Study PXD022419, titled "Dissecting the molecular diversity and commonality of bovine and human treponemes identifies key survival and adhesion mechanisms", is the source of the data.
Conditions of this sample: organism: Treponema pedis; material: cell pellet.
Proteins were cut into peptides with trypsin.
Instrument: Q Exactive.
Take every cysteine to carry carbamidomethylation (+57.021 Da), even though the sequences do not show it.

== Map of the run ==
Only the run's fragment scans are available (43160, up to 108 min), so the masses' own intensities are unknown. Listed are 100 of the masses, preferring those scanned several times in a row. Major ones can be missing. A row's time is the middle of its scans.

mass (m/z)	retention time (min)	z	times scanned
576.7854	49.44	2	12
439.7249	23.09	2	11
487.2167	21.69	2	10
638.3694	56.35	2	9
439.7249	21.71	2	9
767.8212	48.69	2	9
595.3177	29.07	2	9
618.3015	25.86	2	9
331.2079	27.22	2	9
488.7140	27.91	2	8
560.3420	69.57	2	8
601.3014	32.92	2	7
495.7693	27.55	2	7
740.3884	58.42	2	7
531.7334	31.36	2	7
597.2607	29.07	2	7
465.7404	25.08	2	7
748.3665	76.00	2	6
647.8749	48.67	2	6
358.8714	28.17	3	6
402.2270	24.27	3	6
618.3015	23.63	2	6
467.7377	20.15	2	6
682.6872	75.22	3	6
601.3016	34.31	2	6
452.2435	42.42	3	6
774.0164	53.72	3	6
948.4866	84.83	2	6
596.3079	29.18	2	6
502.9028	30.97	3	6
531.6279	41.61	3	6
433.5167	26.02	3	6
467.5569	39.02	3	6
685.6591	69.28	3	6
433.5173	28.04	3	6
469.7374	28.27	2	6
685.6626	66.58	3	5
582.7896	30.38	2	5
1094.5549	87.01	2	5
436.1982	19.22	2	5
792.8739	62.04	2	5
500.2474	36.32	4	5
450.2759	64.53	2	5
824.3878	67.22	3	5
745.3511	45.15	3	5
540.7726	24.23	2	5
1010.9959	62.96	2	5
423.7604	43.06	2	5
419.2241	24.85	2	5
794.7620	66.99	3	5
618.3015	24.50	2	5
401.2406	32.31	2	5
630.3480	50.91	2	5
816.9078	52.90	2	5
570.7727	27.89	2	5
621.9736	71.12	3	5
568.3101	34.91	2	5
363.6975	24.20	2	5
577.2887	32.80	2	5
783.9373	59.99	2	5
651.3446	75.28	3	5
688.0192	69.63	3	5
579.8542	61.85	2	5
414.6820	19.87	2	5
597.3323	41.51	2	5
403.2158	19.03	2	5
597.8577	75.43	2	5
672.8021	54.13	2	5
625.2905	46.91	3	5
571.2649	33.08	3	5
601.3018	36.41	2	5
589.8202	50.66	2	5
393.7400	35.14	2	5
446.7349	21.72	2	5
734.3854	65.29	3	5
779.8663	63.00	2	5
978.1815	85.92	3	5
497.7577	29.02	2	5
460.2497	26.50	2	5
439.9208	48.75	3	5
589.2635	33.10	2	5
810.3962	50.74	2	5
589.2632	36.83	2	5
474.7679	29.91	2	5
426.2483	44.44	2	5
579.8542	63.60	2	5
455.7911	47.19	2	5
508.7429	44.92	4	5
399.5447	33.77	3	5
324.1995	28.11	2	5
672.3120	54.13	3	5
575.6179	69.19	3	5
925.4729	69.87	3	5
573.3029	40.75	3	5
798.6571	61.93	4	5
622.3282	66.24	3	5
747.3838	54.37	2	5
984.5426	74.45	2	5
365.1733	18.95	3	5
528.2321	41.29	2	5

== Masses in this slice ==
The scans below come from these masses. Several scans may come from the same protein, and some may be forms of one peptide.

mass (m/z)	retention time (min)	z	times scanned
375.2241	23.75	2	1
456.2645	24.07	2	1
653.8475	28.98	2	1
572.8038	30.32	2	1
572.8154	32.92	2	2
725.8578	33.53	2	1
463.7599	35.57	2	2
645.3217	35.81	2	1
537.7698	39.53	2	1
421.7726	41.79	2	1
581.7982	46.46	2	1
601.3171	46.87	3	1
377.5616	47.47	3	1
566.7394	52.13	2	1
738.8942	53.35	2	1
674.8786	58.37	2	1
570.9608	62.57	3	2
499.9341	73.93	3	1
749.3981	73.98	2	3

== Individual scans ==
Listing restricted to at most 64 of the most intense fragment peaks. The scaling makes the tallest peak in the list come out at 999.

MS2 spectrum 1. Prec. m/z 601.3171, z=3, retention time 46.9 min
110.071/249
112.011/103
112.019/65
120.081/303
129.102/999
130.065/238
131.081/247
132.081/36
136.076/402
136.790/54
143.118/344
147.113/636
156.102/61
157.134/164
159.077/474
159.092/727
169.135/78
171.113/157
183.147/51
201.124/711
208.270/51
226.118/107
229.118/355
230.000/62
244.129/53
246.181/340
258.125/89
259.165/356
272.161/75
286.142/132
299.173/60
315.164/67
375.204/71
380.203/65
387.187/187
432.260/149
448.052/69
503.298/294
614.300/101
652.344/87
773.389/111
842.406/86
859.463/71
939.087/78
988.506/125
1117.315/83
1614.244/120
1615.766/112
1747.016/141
Assignments: 147.113 -> y1; 246.181 -> y2; 432.260 -> y3; 503.298 -> y4; 859.463 -> y7; 988.506 -> y8; 159.077 -> b2; 272.161 -> b3; 387.187 -> b4; 129.102 -> y1-H2O; 131.081 -> a2; 286.142 -> int GID; 299.173 -> int NIA; 315.164 -> int ADK; 159.092 -> immonium W
Top hit: TGIDIADKEENIAWVK (high, 99%)

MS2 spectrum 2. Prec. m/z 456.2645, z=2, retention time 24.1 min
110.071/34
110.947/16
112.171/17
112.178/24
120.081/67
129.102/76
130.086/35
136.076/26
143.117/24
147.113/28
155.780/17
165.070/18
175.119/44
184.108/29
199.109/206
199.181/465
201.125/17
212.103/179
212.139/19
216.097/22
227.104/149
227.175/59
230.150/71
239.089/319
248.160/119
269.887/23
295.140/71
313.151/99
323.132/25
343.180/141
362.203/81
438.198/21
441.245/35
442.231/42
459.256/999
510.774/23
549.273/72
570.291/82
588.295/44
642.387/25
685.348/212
Assignments: 147.113 -> y1; 248.160 -> y2; 362.203 -> y3; 459.256 -> y4; 588.295 -> y5; 685.348 -> y6; 343.180 -> y6++; 227.175 -> b2; 129.102 -> y1-H2O; 130.086 -> y1-NH3; 230.150 -> y2-H2O; 441.245 -> y4-H2O; 442.231 -> y4-NH3; 570.291 -> y5-H2O; 199.181 -> a2; 184.108 -> int PN-CO; 199.109 -> int PE-CO; 212.103 -> int PN; 216.097 -> int NT; 227.104 -> int PE; 295.140 -> int PNT-H2O; 313.151 -> int PNT; 438.198 -> int PEPN
Top hit: IIPEPNTK (high, 99%)

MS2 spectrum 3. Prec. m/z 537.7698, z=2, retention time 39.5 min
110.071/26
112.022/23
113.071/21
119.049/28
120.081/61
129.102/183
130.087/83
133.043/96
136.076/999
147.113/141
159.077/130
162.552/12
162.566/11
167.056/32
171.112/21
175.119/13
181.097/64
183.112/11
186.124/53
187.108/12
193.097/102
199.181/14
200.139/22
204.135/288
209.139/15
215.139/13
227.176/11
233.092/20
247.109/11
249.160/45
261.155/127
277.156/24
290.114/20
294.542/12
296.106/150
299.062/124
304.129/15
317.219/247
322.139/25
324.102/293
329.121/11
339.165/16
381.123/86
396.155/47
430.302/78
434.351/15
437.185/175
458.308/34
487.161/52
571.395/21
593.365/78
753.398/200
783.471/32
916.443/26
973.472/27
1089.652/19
Assignments: 147.113 -> y1; 204.135 -> y2; 317.219 -> y3; 430.302 -> y4; 593.365 -> y5; 753.398 -> y6; 973.472 -> y8; 159.077 -> b2; 322.139 -> b3; 129.102 -> y1-H2O; 130.087 -> y1-NH3; 186.124 -> y2-H2O; 187.108 -> y2-NH3; 304.129 -> b3-H2O; 171.112 -> int LG; 199.181 -> int IL-CO; 227.176 -> int IL; 249.160 -> int YI-CO; 277.156 -> int YI; 296.106 -> int YC-CO; 324.102 -> int YC; 381.123 -> int GYC; 437.185 -> int CYI; 487.161 -> int YCY; 133.043 -> immonium C(cam); 136.076 -> immonium Y
Top hit: TGYCYILGK (high, 99%)

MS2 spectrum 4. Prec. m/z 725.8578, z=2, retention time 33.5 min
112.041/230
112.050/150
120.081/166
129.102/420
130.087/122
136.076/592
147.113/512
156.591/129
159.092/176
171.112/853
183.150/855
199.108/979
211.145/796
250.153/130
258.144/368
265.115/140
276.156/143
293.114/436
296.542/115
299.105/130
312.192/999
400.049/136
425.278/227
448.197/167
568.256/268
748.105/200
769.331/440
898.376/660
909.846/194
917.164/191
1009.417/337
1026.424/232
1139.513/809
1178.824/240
Assignments: 147.113 -> y1; 276.156 -> y2; 568.256 -> y4; 769.331 -> y7; 898.376 -> y8; 1026.424 -> y9; 1139.513 -> y10; 199.108 -> b2; 312.192 -> b3; 425.278 -> b4; 129.102 -> y1-H2O; 130.087 -> y1-NH3; 258.144 -> y2-H2O; 1009.417 -> y9-NH3; 171.112 -> a2; 183.150 -> int PI-CO; 211.145 -> int PI; 293.114 -> int YE; 136.076 -> immonium Y
Top hit: TPILQEGGSYEEK (high, 99%)

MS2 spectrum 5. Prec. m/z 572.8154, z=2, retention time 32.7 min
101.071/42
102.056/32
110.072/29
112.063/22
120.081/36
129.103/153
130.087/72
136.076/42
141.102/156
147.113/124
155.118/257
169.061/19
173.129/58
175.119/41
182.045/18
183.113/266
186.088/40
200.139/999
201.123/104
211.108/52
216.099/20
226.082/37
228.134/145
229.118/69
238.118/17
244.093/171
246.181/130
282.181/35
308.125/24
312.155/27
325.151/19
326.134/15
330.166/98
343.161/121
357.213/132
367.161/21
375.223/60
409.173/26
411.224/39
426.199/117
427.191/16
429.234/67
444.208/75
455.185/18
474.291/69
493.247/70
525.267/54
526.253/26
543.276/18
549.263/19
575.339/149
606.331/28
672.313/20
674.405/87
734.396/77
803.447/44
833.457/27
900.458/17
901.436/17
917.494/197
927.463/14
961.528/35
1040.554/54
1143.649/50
Assignments: 147.113 -> y1; 246.181 -> y2; 375.223 -> y3; 474.291 -> y4; 575.339 -> y5; 674.405 -> y6; 803.447 -> y7; 917.494 -> y8; 228.134 -> b2; 129.103 -> y1-H2O; 130.087 -> y1-NH3; 357.213 -> y3-H2O; 211.108 -> b2-NH3; 325.151 -> b3-NH3; 200.139 -> a2; 173.129 -> int VT-CO; 183.113 -> int VT-H2O; 201.123 -> int VT; 216.099 -> int NE-CO; 226.082 -> int NE-H2O; 229.118 -> int EV; 244.093 -> int NE; 312.155 -> int EVT-H2O; 330.166 -> int EVT; 343.161 -> int NEV; 429.234 -> int EVTV; 444.208 -> int NEVT; 102.056 -> immonium E
Top hit: NINEVTVEVK (high, 99%)
Likely also present: GQQVQIGGGFR/2 at m/z 573.81, with 175.119 -> y1; 186.088 -> b2; 493.247 -> y5; 606.331 -> y6; 734.396 -> y7; 833.457 -> y8

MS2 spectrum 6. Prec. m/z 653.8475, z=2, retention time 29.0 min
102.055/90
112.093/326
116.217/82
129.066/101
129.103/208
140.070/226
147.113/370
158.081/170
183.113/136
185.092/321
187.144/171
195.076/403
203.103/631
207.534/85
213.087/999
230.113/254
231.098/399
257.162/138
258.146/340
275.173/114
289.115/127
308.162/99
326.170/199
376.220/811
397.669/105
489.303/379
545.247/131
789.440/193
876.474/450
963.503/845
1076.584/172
Assignments: 147.113 -> y1; 275.173 -> y2; 376.220 -> y3; 489.303 -> y4; 789.440 -> y7; 876.474 -> y8; 963.503 -> y9; 1076.584 -> y10; 231.098 -> b2; 129.103 -> y1-H2O; 257.162 -> y2-H2O; 258.146 -> y2-NH3; 213.087 -> b2-H2O; 326.170 -> b3-H2O; 102.055 -> a1; 203.103 -> a2; 230.113 -> int TQ; 289.115 -> int SSN
Top hit: ETLSSSNVITQK (high, 99%)

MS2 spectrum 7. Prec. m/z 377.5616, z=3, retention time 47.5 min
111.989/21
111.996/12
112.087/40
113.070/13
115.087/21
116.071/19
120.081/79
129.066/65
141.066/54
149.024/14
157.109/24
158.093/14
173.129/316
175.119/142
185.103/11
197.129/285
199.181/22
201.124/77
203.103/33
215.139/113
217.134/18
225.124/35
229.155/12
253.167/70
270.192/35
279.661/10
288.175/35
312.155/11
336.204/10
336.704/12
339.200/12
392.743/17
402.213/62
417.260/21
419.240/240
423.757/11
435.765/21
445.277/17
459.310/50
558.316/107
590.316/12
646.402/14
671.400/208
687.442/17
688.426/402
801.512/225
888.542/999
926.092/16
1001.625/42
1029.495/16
Assignments: 175.119 -> y1; 419.240 -> y3; 288.175 -> y4++; 688.426 -> y5; 801.512 -> y6; 888.542 -> y7; 1001.625 -> y8; 157.109 -> y1-H2O; 158.093 -> y1-NH3; 402.213 -> y3-NH3; 558.316 -> y4-NH3; 279.661 -> y4-NH3++; 671.400 -> y5-NH3; 336.204 -> y5-NH3++; 392.743 -> y6-NH3++; 435.765 -> y7-H2O++; 225.124 -> b2-H2O; 312.155 -> b3-H2O; 215.139 -> a2; 173.129 -> int LS-CO; 201.124 -> int LS; 270.192 -> int IR; 112.087 -> immonium R-NH3; 120.081 -> immonium F
Top hit: ELSLIRPFR (high, 99%)

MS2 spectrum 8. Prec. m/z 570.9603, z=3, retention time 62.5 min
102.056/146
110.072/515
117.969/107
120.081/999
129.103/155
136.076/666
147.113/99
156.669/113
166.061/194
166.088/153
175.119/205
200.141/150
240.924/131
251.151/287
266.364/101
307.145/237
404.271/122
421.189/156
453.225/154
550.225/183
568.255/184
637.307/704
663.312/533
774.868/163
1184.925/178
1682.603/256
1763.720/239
Assignments: 147.113 -> y1; 307.145 -> y2; 421.189 -> y3; 550.225 -> y4; 663.312 -> y5; 637.307 -> b5; 129.103 -> y1-H2O; 102.056 -> immonium E; 110.072 -> immonium H
Top hit: HAWLELANILENCK (fairly high, 90%)

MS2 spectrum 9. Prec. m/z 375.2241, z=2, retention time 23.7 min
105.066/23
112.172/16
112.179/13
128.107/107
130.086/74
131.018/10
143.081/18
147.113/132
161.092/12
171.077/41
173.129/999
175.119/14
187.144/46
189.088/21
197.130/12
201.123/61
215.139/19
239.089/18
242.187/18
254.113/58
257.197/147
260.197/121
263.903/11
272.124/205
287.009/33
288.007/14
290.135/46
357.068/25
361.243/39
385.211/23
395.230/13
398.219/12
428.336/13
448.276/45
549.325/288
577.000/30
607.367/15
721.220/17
Assignments: 147.113 -> y1; 260.197 -> y2; 361.243 -> y3; 448.276 -> y4; 549.325 -> y5; 201.123 -> b2; 130.086 -> y1-NH3; 242.187 -> y2-H2O; 173.129 -> a2; 161.092 -> int TS-CO; 171.077 -> int TS-H2O; 187.144 -> int IT-CO; 189.088 -> int TS; 197.130 -> int IT-H2O; 215.139 -> int IT; 272.124 -> int TST-H2O; 290.135 -> int TST
Top hit: SITSTLK (high, 99%)

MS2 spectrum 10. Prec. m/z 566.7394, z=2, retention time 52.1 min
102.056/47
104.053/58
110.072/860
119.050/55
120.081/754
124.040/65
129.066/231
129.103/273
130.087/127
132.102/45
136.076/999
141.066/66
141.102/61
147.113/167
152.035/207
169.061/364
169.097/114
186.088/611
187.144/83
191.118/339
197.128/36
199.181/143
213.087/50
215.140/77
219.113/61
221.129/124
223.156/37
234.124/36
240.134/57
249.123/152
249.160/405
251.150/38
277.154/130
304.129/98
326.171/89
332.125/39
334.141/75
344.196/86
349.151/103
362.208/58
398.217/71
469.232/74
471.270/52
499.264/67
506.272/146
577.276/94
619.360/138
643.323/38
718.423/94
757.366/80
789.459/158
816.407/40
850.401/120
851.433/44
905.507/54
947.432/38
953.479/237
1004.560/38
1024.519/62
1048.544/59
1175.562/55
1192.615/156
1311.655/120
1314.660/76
Assignments: no ion series assigned
Top hit: no confident match
Several fragments fit a peptide of similar m/z: GQYLITFIHPAAPVNHEMVK/4 at m/z 567.05, with 147.113 -> y1; 186.088 -> b2; 349.151 -> b3; 643.323 -> y5; 757.366 -> y6; 1024.519 -> y9; 1192.615 -> y11

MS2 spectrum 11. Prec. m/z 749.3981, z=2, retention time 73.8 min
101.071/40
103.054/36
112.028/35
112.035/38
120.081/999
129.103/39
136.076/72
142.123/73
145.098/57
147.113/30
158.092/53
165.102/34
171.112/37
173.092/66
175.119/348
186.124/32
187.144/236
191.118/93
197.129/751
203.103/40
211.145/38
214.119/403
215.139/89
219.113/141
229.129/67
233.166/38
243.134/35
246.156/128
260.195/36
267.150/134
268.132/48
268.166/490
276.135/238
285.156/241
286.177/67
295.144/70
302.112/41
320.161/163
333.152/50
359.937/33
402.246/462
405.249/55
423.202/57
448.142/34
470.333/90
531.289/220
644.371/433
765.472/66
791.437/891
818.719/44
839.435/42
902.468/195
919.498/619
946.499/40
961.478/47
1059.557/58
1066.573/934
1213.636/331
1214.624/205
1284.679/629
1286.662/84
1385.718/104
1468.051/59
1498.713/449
Assignments: 175.119 -> y1; 246.156 -> y2; 402.246 -> y4; 531.289 -> y5; 644.371 -> y6; 791.437 -> y7; 919.498 -> y8; 1066.573 -> y9; 1213.636 -> y10; 1284.679 -> y11; 214.119 -> b2; 285.156 -> b3; 158.092 -> y1-NH3; 229.129 -> y2-NH3; 902.468 -> y8-NH3; 268.132 -> b3-NH3; 186.124 -> a2; 171.112 -> int VA; 191.118 -> int AF-CO; 215.139 -> int LE-CO; 219.113 -> int AF; 243.134 -> int LE; 267.150 -> int FF-CO; 276.135 -> int FQ; 295.144 -> int FF; 423.202 -> int FFQ; 101.071 -> immonium Q; 120.081 -> immonium F
Top hit: VNAFFQFLEGVAR (high, 99%)

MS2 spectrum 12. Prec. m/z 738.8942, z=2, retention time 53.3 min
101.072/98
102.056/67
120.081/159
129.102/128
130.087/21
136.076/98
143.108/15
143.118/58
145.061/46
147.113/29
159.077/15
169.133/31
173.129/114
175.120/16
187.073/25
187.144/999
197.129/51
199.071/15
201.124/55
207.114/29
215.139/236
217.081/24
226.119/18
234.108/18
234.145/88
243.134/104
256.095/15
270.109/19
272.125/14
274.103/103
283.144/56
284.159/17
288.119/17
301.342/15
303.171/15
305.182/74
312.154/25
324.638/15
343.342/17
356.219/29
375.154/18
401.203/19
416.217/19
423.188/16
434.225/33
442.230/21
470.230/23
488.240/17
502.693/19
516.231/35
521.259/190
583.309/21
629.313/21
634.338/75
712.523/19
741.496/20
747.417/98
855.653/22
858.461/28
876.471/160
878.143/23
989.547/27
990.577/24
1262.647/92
Assignments: 147.113 -> y1; 234.145 -> y2; 305.182 -> y3; 434.225 -> y4; 521.259 -> y5; 634.338 -> y6; 747.417 -> y7; 876.471 -> y8; 989.547 -> y9; 1262.647 -> y12; 215.139 -> b2; 488.240 -> b5; 129.102 -> y1-H2O; 130.087 -> y1-NH3; 416.217 -> y4-H2O; 858.461 -> y8-H2O; 197.129 -> b2-H2O; 284.159 -> b3-H2O; 470.230 -> b5-H2O; 583.309 -> b6-H2O; 187.144 -> a2; 145.061 -> int SG; 159.077 -> int AS; 173.129 -> int LS-CO; 187.073 -> int GE; 199.071 -> int SE-H2O; 201.124 -> int LS; 217.081 -> int SE; 243.134 -> int EI; 256.095 -> int SGE-H2O; 270.109 -> int SEA-H2O; 274.103 -> int SGE; 288.119 -> int SEA; 356.219 -> int IEI; 375.154 -> int SEAS; 401.203 -> int LSEA; 102.056 -> immonium E
Top hit: TLSGEIEILSEASK (high, 99%)

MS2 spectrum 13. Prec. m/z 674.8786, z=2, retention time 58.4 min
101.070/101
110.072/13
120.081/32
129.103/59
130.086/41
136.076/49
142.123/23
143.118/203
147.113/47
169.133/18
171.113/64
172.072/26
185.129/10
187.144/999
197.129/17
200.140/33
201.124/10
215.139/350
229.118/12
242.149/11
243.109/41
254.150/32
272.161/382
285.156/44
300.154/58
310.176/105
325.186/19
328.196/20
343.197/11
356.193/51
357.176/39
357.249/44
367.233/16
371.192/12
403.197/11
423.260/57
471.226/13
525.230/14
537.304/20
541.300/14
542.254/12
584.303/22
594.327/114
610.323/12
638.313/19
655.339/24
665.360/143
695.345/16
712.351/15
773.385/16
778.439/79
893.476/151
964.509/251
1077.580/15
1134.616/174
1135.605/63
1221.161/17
Assignments: 147.113 -> y1; 310.176 -> y2; 423.260 -> y3; 537.304 -> y4; 594.327 -> y5; 665.360 -> y6; 778.439 -> y7; 893.476 -> y8; 964.509 -> y9; 1134.616 -> y11; 215.139 -> b2; 272.161 -> b3; 129.103 -> y1-H2O; 130.086 -> y1-NH3; 197.129 -> b2-H2O; 254.150 -> b3-H2O; 367.233 -> b4-H2O; 187.144 -> a2; 143.118 -> int LG-CO; 171.113 -> int LG; 172.072 -> int GN; 185.129 -> int IA; 201.124 -> int DL-CO; 229.118 -> int DL; 242.149 -> int GIA; 243.109 -> int AGN; 285.156 -> int GNL; 300.154 -> int IAD; 356.193 -> int LAGN; 357.176 -> int GIAD; 371.192 -> int ADLA; 136.076 -> immonium Y
Top hit: TLGIADLAGNLYK (high, 99%)

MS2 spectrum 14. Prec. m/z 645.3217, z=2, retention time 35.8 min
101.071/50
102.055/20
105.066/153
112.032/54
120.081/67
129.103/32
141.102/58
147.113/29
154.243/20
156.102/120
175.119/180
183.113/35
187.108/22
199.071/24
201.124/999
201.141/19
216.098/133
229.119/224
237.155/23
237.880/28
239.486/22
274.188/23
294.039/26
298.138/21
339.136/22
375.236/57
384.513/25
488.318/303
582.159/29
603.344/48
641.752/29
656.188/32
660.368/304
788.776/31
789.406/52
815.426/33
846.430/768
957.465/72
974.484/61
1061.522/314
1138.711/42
Assignments: 175.119 -> y1; 274.188 -> y2; 375.236 -> y3; 488.318 -> y4; 603.344 -> y5; 660.368 -> y6; 789.406 -> y7; 846.430 -> y8; 974.484 -> y9; 1061.522 -> y10; 229.119 -> b2; 957.465 -> y9-NH3; 298.138 -> b3-H2O; 201.124 -> a2; 216.098 -> int SQ; 101.071 -> immonium Q; 102.055 -> immonium E
Top hit: DISQGEGDLTVR (high, 99%)

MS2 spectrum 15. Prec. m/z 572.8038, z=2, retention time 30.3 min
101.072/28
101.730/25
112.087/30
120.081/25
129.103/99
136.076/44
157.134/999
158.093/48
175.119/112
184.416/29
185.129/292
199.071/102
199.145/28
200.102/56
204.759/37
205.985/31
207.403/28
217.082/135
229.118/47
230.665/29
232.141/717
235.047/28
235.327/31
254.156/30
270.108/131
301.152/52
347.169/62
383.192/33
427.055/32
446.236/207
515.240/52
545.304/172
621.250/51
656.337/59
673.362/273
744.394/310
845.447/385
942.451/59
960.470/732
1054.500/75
Assignments: 175.119 -> y1; 232.141 -> y2; 347.169 -> y3; 446.236 -> y4; 545.304 -> y5; 673.362 -> y6; 744.394 -> y7; 845.447 -> y8; 960.470 -> y9; 185.129 -> b2; 158.093 -> y1-NH3; 656.337 -> y6-NH3; 383.192 -> b4-H2O; 157.134 -> a2; 199.071 -> int DT-H2O; 199.145 -> int VV; 200.102 -> int AQ; 217.082 -> int DT; 229.118 -> int ID; 301.152 -> int TAQ; 101.072 -> immonium Q; 112.087 -> immonium R-NH3
Top hit: AIDTAQVVDGR (high, 99%)

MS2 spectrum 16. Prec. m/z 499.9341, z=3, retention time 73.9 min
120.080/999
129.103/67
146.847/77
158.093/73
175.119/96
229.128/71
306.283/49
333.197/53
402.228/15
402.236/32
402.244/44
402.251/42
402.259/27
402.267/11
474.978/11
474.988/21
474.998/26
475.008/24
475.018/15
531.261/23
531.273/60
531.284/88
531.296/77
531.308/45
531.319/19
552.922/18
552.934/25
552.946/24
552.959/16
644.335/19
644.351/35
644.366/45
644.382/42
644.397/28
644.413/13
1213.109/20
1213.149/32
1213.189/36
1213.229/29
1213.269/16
Same neutral mass as scan 11, in a different charge state and at about the same time. Shared peaks include scan 11's y1, y4, y5 and y6.
Assignments: 175.119 -> y1; 402.244 -> y4; 531.284 -> y5; 644.366 -> y6; 158.093 -> y1-NH3; 229.128 -> y2-NH3; 120.080 -> immonium F
Top hit: VNAFFQFLEGVAR (fairly high, 90%)

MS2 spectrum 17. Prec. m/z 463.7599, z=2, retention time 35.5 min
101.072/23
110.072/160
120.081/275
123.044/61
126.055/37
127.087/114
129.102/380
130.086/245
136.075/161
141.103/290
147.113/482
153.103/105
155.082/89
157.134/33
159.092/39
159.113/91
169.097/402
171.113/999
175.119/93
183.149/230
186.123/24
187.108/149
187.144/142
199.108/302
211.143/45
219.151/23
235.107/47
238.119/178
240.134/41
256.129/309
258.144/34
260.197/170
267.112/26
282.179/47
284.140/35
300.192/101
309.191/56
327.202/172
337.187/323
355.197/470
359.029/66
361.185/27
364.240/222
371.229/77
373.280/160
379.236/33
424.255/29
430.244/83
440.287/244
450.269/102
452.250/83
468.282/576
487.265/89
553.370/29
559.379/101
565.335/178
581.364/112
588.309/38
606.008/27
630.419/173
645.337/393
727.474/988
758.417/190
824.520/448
Assignments: 147.113 -> y1; 430.244 -> y3; 487.265 -> y4; 588.309 -> y5; 645.337 -> y6; 758.417 -> y7; 169.097 -> b2; 282.179 -> b3; 129.102 -> y1-H2O; 130.086 -> y1-NH3; 141.103 -> a2; 238.119 -> int TGP-H2O; 256.129 -> int TGP; 159.092 -> immonium W
Top hit: APIGTGPWK (high, 99%)
Likely also present: TPPASVLIK/2 at m/z 463.29, with 199.108 -> b2; 260.197 -> y2; 373.280 -> y3; 559.379 -> y5; 630.419 -> y6; 727.474 -> y7; 824.520 -> y8

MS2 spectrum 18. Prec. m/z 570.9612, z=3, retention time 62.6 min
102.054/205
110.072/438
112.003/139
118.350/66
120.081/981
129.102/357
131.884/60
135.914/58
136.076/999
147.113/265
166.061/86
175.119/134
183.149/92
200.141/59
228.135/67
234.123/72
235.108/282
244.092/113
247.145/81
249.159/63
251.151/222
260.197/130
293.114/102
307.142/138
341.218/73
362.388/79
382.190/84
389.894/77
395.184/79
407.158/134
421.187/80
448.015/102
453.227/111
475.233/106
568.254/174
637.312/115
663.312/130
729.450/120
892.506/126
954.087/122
The same precursor as scan 8 and at about the same time. The peaks in common include scan 8's b5, y1, y2, y3 and y5.
Assignments: 147.113 -> y1; 307.142 -> y2; 421.187 -> y3; 663.312 -> y5; 395.184 -> b3; 637.312 -> b5; 129.102 -> y1-H2O; 102.054 -> immonium E; 110.072 -> immonium H
Top hit: HAWLELANILENCK (fairly high, 85%)

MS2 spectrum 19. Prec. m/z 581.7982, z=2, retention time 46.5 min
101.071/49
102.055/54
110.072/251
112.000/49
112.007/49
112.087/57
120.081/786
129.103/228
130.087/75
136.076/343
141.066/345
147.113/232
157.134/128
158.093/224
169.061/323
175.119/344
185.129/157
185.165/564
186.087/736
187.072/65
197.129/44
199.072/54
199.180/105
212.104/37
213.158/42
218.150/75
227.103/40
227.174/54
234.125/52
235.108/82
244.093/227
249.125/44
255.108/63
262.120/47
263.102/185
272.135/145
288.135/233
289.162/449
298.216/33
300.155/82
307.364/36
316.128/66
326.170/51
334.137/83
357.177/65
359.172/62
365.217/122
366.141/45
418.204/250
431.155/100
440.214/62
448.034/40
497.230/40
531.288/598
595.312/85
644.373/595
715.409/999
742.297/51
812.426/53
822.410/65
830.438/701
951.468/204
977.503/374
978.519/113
Assignments: 175.119 -> y1; 289.162 -> y2; 418.204 -> y3; 531.288 -> y4; 644.373 -> y5; 715.409 -> y6; 830.438 -> y7; 977.503 -> y8; 186.087 -> b2; 272.135 -> y2-NH3; 812.426 -> y7-H2O; 169.061 -> b2-NH3; 316.128 -> b3-NH3; 431.155 -> b4-NH3; 158.093 -> a2; 157.134 -> int AL-CO; 185.129 -> int AL; 187.072 -> int DA; 199.180 -> int LL-CO; 227.174 -> int LL; 234.125 -> int NF-CO; 235.108 -> int FD-CO; 244.093 -> int EN; 262.120 -> int NF; 263.102 -> int FD; 300.155 -> int DAL; 334.137 -> int FDA; 357.177 -> int LEN; 102.055 -> immonium E; 112.087 -> immonium R-NH3; 120.081 -> immonium F
Top hit: ANFDALLENR (high, 99%)

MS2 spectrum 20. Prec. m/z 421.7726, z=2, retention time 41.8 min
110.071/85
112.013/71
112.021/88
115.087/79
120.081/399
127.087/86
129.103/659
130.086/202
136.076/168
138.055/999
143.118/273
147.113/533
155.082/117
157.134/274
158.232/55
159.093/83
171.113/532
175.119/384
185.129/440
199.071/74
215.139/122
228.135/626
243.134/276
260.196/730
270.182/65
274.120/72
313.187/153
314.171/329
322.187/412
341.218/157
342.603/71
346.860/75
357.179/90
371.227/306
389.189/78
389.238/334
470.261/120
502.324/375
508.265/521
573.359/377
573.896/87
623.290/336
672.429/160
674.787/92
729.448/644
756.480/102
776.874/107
Assignments: 147.113 -> y1; 260.196 -> y2; 389.238 -> y3; 502.324 -> y4; 573.359 -> y5; 672.429 -> y6; 729.448 -> y7; 171.113 -> b2; 270.182 -> b3; 341.218 -> b4; 129.103 -> y1-H2O; 130.086 -> y1-NH3; 371.227 -> y3-H2O; 143.118 -> a2; 228.135 -> int GVA; 314.171 -> int ALE
Top hit: IGVALELK (high, 99%)

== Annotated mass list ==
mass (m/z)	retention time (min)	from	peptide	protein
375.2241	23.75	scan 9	SITSTLK	Methyl-accepting chemotaxis protein (S5ZL48)
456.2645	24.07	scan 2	IIPEPNTK	Nickel ABC transporter periplasmicnickel-binding protein (S6A963)
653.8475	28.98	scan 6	ETLSSSNVITQK	Methyl-accepting chemotaxis protein (S5ZL48)
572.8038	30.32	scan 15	AIDTAQVVDGR	Methyl-accepting chemotaxis protein (S5ZL48)
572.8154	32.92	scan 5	NINEVTVEVK	Methyl-accepting chemotaxis protein (S5ZL48)
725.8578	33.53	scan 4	TPILQEGGSYEEK	Methyl-accepting chemotaxis protein (S5ZL48)
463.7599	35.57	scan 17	APIGTGPWK	Nickel ABC transporter periplasmicnickel-binding protein (S6A963)
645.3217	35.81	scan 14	DISQGEGDLTVR	Methyl-accepting chemotaxis protein (S5ZL48)
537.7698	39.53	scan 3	TGYCYILGK	Methyl-accepting chemotaxis protein (S5ZL48)
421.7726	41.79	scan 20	IGVALELK	Nickel ABC transporter periplasmicnickel-binding protein (S6A963)
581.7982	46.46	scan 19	ANFDALLENR	Nickel ABC transporter periplasmicnickel-binding protein (S6A963)
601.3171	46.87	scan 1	TGIDIADKEENIAWVK	Methyl-accepting chemotaxis protein (S5ZL48)
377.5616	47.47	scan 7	ELSLIRPFR	Nickel ABC transporter periplasmicnickel-binding protein (S6A963)
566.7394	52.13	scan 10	unknown	-
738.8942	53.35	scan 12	TLSGEIEILSEASK	Methyl-accepting chemotaxis protein (S5ZL48)
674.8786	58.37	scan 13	TLGIADLAGNLYK	Methyl-accepting chemotaxis protein (S5ZL48)
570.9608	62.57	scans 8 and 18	HAWLELANILENCK	Nickel ABC transporter periplasmicnickel-binding protein (S6A963)
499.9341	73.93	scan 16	VNAFFQFLEGVAR	Methyl-accepting chemotaxis protein (S5ZL48)
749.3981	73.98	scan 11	VNAFFQFLEGVAR	Methyl-accepting chemotaxis protein (S5ZL48)

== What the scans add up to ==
- Scans 1, 3, 4, 5, 6, 9, 11, 12, 13, 14, 15 and 16: 11 peptides of Methyl-accepting chemotaxis protein (TPE_0801, S5ZL48, Treponema pedis). These scans cover residues 50-86, 102-114, 190-214, 326-337, 481-492, 555-575 and 618-627 of its 698 residues.
- Scans 2, 7, 8, 17, 18, 19 and 20: 6 peptides of Nickel ABC transporter periplasmicnickel-binding protein (TPE_2552, S6A963, Treponema pedis). These scans cover residues 104-113, 116-129, 150-158, 176-184, 216-223 and 381-388 of its 514 residues.